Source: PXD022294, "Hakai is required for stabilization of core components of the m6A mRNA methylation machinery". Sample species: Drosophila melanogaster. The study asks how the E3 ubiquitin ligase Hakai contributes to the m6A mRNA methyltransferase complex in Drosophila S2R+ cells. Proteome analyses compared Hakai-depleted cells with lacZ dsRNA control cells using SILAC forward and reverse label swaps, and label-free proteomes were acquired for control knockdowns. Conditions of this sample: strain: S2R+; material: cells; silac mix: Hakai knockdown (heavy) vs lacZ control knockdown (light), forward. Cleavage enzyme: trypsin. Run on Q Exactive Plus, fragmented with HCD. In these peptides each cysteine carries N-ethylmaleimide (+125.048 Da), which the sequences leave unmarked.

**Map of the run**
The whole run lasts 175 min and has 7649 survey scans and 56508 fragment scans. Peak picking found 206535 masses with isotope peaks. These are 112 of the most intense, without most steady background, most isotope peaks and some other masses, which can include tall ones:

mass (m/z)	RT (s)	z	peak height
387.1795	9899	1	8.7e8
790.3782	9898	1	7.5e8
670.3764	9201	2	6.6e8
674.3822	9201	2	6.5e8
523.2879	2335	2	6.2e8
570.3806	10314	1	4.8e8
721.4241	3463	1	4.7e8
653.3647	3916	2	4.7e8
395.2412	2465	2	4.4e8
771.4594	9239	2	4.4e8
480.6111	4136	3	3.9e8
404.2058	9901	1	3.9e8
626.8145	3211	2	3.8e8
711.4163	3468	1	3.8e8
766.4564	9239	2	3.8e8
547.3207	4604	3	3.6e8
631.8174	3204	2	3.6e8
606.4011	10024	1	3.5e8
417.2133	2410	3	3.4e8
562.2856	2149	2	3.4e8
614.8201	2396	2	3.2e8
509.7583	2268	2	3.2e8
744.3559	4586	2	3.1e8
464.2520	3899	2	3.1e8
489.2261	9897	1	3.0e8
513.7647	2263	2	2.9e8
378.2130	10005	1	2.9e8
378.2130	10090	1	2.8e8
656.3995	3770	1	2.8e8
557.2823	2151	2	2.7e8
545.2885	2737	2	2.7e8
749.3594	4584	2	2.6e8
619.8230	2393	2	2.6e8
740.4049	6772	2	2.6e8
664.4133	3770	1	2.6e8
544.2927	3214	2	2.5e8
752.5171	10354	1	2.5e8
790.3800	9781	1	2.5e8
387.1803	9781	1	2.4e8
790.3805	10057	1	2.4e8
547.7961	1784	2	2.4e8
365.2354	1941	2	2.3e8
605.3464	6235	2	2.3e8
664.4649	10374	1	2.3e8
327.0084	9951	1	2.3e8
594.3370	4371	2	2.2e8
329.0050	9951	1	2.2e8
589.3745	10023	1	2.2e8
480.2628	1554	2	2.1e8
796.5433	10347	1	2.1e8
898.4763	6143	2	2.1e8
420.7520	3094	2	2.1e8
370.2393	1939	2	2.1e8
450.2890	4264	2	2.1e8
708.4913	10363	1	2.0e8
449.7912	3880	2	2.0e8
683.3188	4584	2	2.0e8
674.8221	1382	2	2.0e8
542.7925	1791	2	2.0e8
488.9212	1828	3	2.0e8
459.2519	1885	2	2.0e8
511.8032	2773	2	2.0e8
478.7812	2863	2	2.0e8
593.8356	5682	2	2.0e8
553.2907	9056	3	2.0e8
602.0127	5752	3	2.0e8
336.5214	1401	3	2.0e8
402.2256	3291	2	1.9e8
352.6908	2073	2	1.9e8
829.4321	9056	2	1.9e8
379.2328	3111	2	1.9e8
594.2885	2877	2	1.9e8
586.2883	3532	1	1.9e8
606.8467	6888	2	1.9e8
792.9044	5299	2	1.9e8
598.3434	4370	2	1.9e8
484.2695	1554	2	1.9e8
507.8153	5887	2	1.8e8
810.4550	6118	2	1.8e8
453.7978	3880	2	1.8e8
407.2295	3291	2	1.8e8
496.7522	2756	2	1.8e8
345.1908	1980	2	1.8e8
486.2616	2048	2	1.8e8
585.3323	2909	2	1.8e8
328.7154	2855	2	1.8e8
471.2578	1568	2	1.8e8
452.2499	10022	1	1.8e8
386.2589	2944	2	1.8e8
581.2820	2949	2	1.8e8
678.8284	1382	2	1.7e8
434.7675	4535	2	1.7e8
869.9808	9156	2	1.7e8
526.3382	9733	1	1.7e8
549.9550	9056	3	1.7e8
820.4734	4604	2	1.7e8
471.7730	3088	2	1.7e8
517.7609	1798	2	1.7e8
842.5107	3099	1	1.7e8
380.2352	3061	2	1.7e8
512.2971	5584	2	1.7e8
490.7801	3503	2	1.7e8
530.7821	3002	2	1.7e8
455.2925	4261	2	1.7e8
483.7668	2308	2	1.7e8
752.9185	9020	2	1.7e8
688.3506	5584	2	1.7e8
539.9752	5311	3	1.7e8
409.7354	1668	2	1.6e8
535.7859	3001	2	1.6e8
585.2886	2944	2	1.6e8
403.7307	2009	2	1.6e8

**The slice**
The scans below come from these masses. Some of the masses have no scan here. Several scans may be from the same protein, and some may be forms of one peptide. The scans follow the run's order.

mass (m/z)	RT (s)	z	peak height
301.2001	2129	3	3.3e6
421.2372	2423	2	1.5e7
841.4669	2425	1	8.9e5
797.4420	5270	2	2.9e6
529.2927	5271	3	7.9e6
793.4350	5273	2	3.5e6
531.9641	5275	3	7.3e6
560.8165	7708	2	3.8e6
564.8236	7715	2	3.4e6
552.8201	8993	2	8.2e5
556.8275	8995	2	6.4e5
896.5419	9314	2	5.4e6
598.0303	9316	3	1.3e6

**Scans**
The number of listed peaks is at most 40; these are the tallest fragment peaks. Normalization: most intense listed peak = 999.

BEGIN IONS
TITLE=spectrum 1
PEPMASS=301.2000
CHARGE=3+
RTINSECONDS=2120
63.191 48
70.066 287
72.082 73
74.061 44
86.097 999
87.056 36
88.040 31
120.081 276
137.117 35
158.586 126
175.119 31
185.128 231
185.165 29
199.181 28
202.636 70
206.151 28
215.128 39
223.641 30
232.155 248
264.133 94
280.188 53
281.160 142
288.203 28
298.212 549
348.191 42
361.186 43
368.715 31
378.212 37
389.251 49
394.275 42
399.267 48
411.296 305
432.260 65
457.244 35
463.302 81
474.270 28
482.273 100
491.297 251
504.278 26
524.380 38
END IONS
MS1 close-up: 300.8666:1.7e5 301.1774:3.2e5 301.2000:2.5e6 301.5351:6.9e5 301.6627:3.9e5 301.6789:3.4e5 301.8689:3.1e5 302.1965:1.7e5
ID: NR[Label:13C(6)15N(4)]PLLLR[Label:13C(6)15N(4)] (prob. 99%)
Peak labels: Imm-P at 70.066 | Imm-L/I at 86.097 | a1 at 87.056 | y1 at 185.128 | y3 2+ at 206.151 | b2-NH3 at 264.133 | b2 at 281.160 | y2 at 298.212 | b3-NH3 at 361.186 | b3 at 378.212 | y6 2+ at 394.275 | y3 at 411.296 | a4 at 463.302 | b4-NH3 at 474.270 | b4 at 491.297 | y4 at 524.380

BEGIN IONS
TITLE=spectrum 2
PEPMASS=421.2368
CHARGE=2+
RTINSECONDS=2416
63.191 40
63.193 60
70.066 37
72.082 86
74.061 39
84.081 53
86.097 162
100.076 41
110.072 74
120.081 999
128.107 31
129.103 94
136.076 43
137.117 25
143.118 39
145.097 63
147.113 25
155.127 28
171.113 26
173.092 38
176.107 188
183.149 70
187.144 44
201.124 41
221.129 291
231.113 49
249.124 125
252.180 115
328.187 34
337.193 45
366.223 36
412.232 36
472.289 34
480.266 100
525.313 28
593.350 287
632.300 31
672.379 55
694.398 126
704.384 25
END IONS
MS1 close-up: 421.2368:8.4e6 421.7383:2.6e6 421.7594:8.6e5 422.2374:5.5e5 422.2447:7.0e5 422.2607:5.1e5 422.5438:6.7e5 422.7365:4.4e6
ID: FTLNNPK[Label:13C(6)15N(2)] (prob. 99%)
Peak labels: Imm-P at 70.066 | Imm-T at 74.061 | Imm-L/I at 86.097 | Imm-F at 120.081 | y1-H2O at 137.117 | y1 at 155.127 | a2 at 221.129 | b2-H2O at 231.113 | b2 at 249.124 | y2 at 252.180 | y3 at 366.223 | precursor-H2O 2+ at 412.232 | y4 at 480.266 | y5 at 593.350 | y6 at 694.398

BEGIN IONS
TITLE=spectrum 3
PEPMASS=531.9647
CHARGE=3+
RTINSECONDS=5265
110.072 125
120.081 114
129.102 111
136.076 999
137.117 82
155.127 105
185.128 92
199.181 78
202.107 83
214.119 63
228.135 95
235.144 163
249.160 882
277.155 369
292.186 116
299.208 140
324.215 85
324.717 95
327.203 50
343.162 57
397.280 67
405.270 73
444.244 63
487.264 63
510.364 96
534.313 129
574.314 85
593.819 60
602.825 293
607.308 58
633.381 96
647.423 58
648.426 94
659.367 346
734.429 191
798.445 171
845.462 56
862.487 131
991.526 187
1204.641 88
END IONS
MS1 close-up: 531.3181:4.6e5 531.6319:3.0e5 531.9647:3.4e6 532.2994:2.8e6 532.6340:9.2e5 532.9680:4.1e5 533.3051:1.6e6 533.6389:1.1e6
ID: YLIGGVEQTVELHK[Label:13C(6)15N(2)] (prob. 99%)
Peak labels: Imm-H at 110.072 | Imm-Y at 136.076 | y1-H2O at 137.117 | y1 at 155.127 | int(GGV) at 214.119 | int(IGG) at 228.135 | a2 at 249.160 | b2 at 277.155 | y2 at 292.186 | int(IGGV) at 327.203 | int(GGVE) at 343.162 | y3 at 405.270 | y8-H2O 2+ at 487.264 | y4 at 534.313 | y10 2+ at 574.314 | y11-H2O 2+ at 593.819 | y11 2+ at 602.825 | y5 at 633.381 | y12 2+ at 659.367 | y6 at 734.429 | y7-NH3 at 845.462 | y7 at 862.487 | y8 at 991.526 | y11 at 1204.641

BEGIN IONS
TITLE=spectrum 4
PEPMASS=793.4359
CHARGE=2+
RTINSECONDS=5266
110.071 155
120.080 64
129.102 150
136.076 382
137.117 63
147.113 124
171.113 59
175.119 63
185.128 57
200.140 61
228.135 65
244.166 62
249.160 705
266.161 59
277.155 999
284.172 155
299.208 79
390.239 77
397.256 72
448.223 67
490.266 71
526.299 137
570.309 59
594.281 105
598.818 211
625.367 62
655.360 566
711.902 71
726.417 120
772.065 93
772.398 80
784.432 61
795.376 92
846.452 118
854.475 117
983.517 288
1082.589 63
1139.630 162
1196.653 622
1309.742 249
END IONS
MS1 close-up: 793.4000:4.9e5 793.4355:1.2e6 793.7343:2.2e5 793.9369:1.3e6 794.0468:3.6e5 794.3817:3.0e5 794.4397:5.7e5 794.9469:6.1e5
Relative to scan 3, this peptide measures about 8.02 Da lighter. Recurring here: that scan's b2. Shifted by that mass: that scan's y1 to 147.113, y2 to 284.172, y3 to 397.256, y4 to 526.299, y5 to 625.367.
ID: YLIGGVEQTVELHK (prob. 99%)
Peak labels: Imm-H at 110.071 | y1-H2O at 129.102 | Imm-Y at 136.076 | y1 at 147.113 | int(IG) at 171.113 | int(IGG) at 228.135 | a2 at 249.160 | y2-H2O at 266.161 | b2 at 277.155 | y2 at 284.172 | b3 at 390.239 | y3 at 397.256 | y4 at 526.299 | y10 2+ at 570.309 | y11 2+ at 598.818 | y5 at 625.367 | y12 2+ at 655.360 | y13 2+ at 711.902 | y6 at 726.417 | precursor-H2O 2+ at 784.432 | y7 at 854.475 | y8 at 983.517 | y9 at 1082.589

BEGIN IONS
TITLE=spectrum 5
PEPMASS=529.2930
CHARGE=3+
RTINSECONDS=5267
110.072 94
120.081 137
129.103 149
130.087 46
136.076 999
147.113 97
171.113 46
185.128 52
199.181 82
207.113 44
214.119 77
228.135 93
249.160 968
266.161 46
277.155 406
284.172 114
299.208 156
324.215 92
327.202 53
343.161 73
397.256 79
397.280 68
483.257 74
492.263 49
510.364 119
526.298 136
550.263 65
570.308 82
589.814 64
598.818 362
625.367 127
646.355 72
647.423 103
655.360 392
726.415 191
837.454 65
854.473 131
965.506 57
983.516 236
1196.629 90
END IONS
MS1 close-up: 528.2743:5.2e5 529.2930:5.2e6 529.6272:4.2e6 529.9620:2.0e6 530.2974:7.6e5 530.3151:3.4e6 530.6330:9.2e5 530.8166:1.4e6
Same neutral mass as scan 4, at another charge and at about the same time. The peaks in common include that scan's y4, y5, y6, y7, y8, y10 2+, y11 2+ and y12 2+.
ID: YLIGGVEQTVELHK (prob. 99%)
Peak labels: Imm-H at 110.072 | y1-H2O at 129.103 | y1-NH3 at 130.087 | Imm-Y at 136.076 | y1 at 147.113 | int(IG) at 171.113 | int(GGV) at 214.119 | int(IGG) at 228.135 | a2 at 249.160 | y2-H2O at 266.161 | b2 at 277.155 | y2 at 284.172 | int(IGGV) at 327.202 | int(GGVE) at 343.161 | y3 at 397.256 | y8-H2O 2+ at 483.257 | y8 2+ at 492.263 | y4 at 526.298 | y10 2+ at 570.308 | y11-H2O 2+ at 589.814 | y11 2+ at 598.818 | y5 at 625.367 | y12-H2O 2+ at 646.355 | y12 2+ at 655.360 | y6 at 726.415 | y7-NH3 at 837.454 | y7 at 854.473 | y8-H2O at 965.506 | y8 at 983.516 | y11 at 1196.629

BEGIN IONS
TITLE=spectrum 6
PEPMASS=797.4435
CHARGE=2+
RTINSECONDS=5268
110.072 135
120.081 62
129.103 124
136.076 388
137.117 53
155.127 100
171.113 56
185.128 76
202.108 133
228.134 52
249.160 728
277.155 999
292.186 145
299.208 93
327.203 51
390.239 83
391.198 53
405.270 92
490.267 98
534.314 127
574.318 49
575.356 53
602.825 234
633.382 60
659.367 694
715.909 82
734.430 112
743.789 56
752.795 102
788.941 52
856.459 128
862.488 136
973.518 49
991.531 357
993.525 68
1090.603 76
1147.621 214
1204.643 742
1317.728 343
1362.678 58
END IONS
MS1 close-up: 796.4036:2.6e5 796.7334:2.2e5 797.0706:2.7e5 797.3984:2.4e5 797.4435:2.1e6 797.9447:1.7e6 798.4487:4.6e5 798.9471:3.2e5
The same neutral mass as scan 3, at another charge and at about the same time. Recurring here: scan 3's y5, y6, y7, y8, y10 2+, y11, y11 2+ and y12 2+.
ID: YLIGGVEQTVELHK[Label:13C(6)15N(2)] (prob. 99%)
Peak labels: Imm-H at 110.072 | Imm-Y at 136.076 | y1-H2O at 137.117 | y1 at 155.127 | int(IG) at 171.113 | int(IGG) at 228.134 | a2 at 249.160 | b2 at 277.155 | y2 at 292.186 | int(IGGV) at 327.203 | b3 at 390.239 | y3 at 405.270 | y4 at 534.314 | y10 2+ at 574.318 | y11 2+ at 602.825 | y5 at 633.382 | y12 2+ at 659.367 | y13 2+ at 715.909 | y6 at 734.430 | y7 at 862.488 | y8-H2O at 973.518 | y8 at 991.531 | y9 at 1090.603 | y10 at 1147.621 | y11 at 1204.643 | y12 at 1317.728

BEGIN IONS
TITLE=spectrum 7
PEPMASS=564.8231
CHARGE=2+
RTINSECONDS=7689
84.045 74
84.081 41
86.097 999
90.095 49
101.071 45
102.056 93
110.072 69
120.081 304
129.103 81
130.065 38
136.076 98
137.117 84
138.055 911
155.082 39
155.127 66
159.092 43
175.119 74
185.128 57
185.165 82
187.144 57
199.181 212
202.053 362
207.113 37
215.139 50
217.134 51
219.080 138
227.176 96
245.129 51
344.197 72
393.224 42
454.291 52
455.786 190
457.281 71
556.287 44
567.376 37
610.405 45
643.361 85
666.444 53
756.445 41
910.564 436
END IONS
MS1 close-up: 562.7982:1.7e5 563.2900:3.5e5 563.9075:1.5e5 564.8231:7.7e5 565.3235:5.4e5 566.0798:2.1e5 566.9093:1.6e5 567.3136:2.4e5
ID: AM[Oxidation]PFVLWLK[Label:13C(6)15N(2)] (prob. 99%)
Peak labels: Imm-L/I at 86.097 | Imm-F at 120.081 | y1-H2O at 137.117 | b2-CH4SO at 155.082 | y1 at 155.127 | Imm-W at 159.092 | int(PF-CO) at 217.134 | b2 at 219.080 | int(PF) at 245.129 | int(PFV) at 344.197 | y3 at 454.291 | y7 2+ at 455.786 | int(PFVL) at 457.281 | y4 at 567.376 | int(PFVLW) at 643.361 | y5 at 666.444 | int(PFVLWL) at 756.445 | y7 at 910.564

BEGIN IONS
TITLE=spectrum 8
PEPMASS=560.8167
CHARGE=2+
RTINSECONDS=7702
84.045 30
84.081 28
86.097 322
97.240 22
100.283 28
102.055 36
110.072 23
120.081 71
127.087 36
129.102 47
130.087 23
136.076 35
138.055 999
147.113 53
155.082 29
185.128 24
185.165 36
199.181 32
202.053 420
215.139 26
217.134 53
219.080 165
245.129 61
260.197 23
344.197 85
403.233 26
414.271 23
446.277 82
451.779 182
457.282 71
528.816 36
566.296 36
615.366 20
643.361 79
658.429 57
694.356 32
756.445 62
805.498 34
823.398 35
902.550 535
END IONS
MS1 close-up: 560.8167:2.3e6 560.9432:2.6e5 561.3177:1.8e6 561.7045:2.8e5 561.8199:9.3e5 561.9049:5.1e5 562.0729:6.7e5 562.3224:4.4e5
Compared with scan 7, this peptide measures about 8.01 Da lighter. Shared peaks include that scan's b2. Shifted by that mass, divided by the ion's charge: scan 7's y1 to 147.113, y3 to 446.277, y5 to 658.429, y7 to 902.550, y7 2+ to 451.779.
ID: AM[Oxidation]PFVLWLK (prob. 99%)
Peak labels: Imm-K-NH3 at 84.081 | Imm-L/I at 86.097 | Imm-F at 120.081 | y1-H2O at 129.102 | y1-NH3 at 130.087 | y1 at 147.113 | b2-CH4SO at 155.082 | b2 at 219.080 | y2 at 260.197 | int(PFV) at 344.197 | y3 at 446.277 | y7 2+ at 451.779 | int(PFVL) at 457.282 | precursor-CH4SO 2+ at 528.816 | int(PFVLW) at 643.361 | y5 at 658.429 | int(PFVLWL) at 756.445 | y6 at 805.498 | y7 at 902.550

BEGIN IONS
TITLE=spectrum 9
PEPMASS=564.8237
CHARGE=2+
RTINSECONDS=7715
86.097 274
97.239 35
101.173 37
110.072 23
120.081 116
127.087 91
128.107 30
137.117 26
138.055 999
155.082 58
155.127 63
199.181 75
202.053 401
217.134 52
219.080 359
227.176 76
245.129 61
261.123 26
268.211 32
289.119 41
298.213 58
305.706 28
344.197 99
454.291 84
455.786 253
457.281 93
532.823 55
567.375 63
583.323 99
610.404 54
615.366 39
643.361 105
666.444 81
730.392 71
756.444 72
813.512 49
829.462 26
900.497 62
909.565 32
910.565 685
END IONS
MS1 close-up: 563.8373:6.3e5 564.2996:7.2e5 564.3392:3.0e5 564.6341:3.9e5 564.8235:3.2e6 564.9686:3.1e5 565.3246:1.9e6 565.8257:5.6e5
Same precursor as scan 7 and at about the same time. The peaks in common include that scan's b2, y1, y3, y4, y5, y7 and y7 2+.
ID: AM[Oxidation]PFVLWLK[Label:13C(6)15N(2)] (prob. 99%)
Peak labels: Imm-L/I at 86.097 | Imm-F at 120.081 | y1-H2O at 137.117 | b2-CH4SO at 155.082 | y1 at 155.127 | int(PF-CO) at 217.134 | b2 at 219.080 | int(PF) at 245.129 | y2 at 268.211 | int(PFV) at 344.197 | y3 at 454.291 | y7 2+ at 455.786 | int(PFVL) at 457.281 | precursor-CH4SO 2+ at 532.823 | y4 at 567.375 | int(PFVLW) at 643.361 | y5 at 666.444 | int(PFVLWL) at 756.444 | y6 at 813.512 | y7 at 910.565

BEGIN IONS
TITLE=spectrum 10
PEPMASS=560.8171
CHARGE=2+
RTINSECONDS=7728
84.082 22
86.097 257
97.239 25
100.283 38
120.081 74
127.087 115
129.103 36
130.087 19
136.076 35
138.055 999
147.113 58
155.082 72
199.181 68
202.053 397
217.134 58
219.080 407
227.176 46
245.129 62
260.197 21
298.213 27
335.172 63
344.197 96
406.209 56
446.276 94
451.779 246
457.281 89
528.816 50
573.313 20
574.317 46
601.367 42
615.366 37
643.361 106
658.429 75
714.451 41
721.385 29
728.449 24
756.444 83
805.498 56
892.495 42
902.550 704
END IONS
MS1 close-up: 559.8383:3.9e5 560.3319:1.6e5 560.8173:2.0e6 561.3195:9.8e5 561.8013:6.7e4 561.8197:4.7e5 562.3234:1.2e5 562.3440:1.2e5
The same precursor as scan 8 and at about the same time. The peaks in common include scan 8's b2, y1, y2, y3, y5, y6, y7 and y7 2+.
ID: AM[Oxidation]PFVLWLK (prob. 99%)
Peak labels: Imm-K-NH3 at 84.082 | Imm-L/I at 86.097 | Imm-F at 120.081 | y1-H2O at 129.103 | y1-NH3 at 130.087 | y1 at 147.113 | b2-CH4SO at 155.082 | int(PF-CO) at 217.134 | b2 at 219.080 | int(PF) at 245.129 | y2 at 260.197 | int(PFV) at 344.197 | y3 at 446.276 | y7 2+ at 451.779 | int(PFVL) at 457.281 | precursor-CH4SO 2+ at 528.816 | int(PFVLW) at 643.361 | y5 at 658.429 | int(PFVLWL) at 756.444 | y6 at 805.498 | y7 at 902.550

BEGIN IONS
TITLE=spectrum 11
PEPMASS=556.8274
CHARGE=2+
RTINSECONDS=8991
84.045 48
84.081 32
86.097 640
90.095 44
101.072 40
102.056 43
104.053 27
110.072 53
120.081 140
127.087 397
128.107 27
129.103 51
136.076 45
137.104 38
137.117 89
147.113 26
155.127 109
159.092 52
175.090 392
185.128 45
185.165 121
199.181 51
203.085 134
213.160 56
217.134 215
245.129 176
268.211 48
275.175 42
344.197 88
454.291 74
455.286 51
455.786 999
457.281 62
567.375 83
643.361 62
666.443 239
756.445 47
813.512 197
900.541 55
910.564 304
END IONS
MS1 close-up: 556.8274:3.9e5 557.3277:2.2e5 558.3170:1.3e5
Against scan 7, the neutral mass is about 15.99 Da lighter. Shared peaks include scan 7's y1, y3, y4, y5, y7 and y7 2+. Shifted by that mass: that scan's b2 to 203.085.
ID: AMPFVLWLK[Label:13C(6)15N(2)] (prob. 99%)
Peak labels: Imm-L/I at 86.097 | Imm-M at 104.053 | Imm-F at 120.081 | y1-H2O at 137.117 | y1 at 155.127 | Imm-W at 159.092 | a2 at 175.090 | int(VL-CO) at 185.165 | b2 at 203.085 | int(VL) at 213.160 | int(PF-CO) at 217.134 | int(PF) at 245.129 | y2 at 268.211 | int(PFV) at 344.197 | y3 at 454.291 | y7 2+ at 455.786 | int(PFVL) at 457.281 | y4 at 567.375 | int(PFVLW) at 643.361 | y5 at 666.443 | int(PFVLWL) at 756.445 | y6 at 813.512 | y7 at 910.564

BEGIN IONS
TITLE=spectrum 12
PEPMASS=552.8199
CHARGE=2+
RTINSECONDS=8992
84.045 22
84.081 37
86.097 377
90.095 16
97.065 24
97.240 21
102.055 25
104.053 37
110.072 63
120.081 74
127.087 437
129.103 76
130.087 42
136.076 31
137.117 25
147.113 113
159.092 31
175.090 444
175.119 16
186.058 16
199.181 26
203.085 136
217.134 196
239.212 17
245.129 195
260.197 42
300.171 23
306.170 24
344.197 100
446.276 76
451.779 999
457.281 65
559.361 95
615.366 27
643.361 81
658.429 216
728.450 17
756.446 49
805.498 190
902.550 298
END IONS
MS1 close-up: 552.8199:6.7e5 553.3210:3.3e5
Relative to scan 11, the neutral mass is about 8.02 Da lighter. Shared peaks include scan 11's b2. Shifted by that mass: that scan's y1 to 147.113, y2 to 260.197, y3 to 446.276, y4 to 559.361, y5 to 658.429.
ID: AMPFVLWLK (prob. 99%)
Peak labels: Imm-K-NH3 at 84.081 | Imm-L/I at 86.097 | Imm-M at 104.053 | Imm-F at 120.081 | y1-H2O at 129.103 | y1-NH3 at 130.087 | y1 at 147.113 | Imm-W at 159.092 | a2 at 175.090 | b2 at 203.085 | int(PF-CO) at 217.134 | int(PF) at 245.129 | y2 at 260.197 | int(LW) at 300.171 | int(PFV) at 344.197 | y3 at 446.276 | y7 2+ at 451.779 | int(PFVL) at 457.281 | y4 at 559.361 | int(PFVLW) at 643.361 | y5 at 658.429 | int(PFVLWL) at 756.446 | y6 at 805.498 | y7 at 902.550

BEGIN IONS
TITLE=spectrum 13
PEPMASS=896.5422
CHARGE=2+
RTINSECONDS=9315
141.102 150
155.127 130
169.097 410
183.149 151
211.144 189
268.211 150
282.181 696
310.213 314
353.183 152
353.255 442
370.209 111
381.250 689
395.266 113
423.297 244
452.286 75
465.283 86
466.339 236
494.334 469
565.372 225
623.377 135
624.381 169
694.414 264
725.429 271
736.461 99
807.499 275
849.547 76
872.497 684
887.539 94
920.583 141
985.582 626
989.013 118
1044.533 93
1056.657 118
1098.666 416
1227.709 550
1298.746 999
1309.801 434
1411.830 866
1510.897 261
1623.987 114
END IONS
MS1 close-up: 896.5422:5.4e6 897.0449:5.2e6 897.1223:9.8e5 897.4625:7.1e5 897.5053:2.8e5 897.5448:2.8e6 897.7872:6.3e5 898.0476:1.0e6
ID: APLVLAELLFTENIIK[Label:13C(6)15N(2)] (prob. 99%)
Peak labels: a2 at 141.102 | y1 at 155.127 | b2 at 169.097 | int(PL-CO) at 183.149 | int(PL) at 211.144 | y2 at 268.211 | b3 at 282.181 | int(PLV) at 310.213 | a4 at 353.255 | b4 at 381.250 | int(PLVL) at 423.297 | a5 at 466.339 | b5 at 494.334 | b6 at 565.372 | int(PLVLAE) at 623.377 | y5 at 624.381 | b7 at 694.414 | y6 at 725.429 | b8 at 807.499 | y7 at 872.497 | precursor-H2O 2+ at 887.539 | b9 at 920.583 | y8 at 985.582 | y9 at 1098.666 | y10 at 1227.709 | y11 at 1298.746 | y12 at 1411.830 | y13 at 1510.897 | y14 at 1623.987

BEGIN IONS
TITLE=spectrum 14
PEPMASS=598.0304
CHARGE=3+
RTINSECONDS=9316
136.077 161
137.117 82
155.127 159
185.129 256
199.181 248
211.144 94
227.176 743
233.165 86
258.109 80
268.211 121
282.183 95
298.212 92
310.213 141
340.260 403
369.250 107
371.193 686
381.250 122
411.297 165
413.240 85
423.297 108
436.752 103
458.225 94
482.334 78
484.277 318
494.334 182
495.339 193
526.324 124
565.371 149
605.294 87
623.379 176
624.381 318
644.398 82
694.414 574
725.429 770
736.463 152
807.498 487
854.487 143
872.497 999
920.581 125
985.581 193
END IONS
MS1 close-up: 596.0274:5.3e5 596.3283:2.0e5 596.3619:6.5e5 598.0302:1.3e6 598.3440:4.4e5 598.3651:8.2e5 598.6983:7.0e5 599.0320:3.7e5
Same neutral mass as scan 13, in a different charge state and at about the same time. Recurring here: that scan's b8, b9, y1, y2, y5, y6, y7 and y8.
ID: APLVLAELLFTENIIK[Label:13C(6)15N(2)] (prob. 98%)
Peak labels: y1-H2O at 137.117 | y1 at 155.127 | int(LA) at 185.129 | int(LL-CO) at 199.181 | int(PL) at 211.144 | int(LL) at 227.176 | y2 at 268.211 | b3 at 282.183 | int(PLV) at 310.213 | b4 at 381.250 | int(VLAE) at 413.240 | int(PLVL) at 423.297 | y7 2+ at 436.752 | int(TENI) at 458.225 | b5 at 494.334 | y4 at 495.339 | b6 at 565.371 | int(PLVLAE) at 623.379 | y5 at 624.381 | b7 at 694.414 | y6 at 725.429 | b8 at 807.498 | y7-H2O at 854.487 | y7 at 872.497 | b9 at 920.581 | y8 at 985.581

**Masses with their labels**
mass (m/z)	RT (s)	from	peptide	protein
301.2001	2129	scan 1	NR[Label:13C(6)15N(4)]PLLLR[Label:13C(6)15N(4)]	eIF5
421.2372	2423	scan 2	FTLNNPK[Label:13C(6)15N(2)]	eIF5
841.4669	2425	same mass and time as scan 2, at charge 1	FTLNNPK[Label:13C(6)15N(2)]	eIF5
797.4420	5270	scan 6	YLIGGVEQTVELHK[Label:13C(6)15N(2)]	eIF5
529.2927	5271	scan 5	YLIGGVEQTVELHK	eIF5
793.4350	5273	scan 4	YLIGGVEQTVELHK	eIF5
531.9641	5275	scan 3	YLIGGVEQTVELHK[Label:13C(6)15N(2)]	eIF5
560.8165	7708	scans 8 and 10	AM[Oxidation]PFVLWLK	eIF5
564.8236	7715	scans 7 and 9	AM[Oxidation]PFVLWLK[Label:13C(6)15N(2)]	eIF5
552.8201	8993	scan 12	AMPFVLWLK	eIF5
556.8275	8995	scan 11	AMPFVLWLK[Label:13C(6)15N(2)]	eIF5
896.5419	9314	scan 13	APLVLAELLFTENIIK[Label:13C(6)15N(2)]	eIF5
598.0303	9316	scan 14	APLVLAELLFTENIIK[Label:13C(6)15N(2)]	eIF5

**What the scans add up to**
- Scans 1, 2, 3, 4, 5, 6, 7, 8, 9, 10, 11, 12, 13 and 14: 5 peptides of Eukaryotic translation initiation factor 5 (eIF5, Q9VXK6). These scans cover residues 299-314, 319-332, 336-349 and 398-406 of its 464 residues.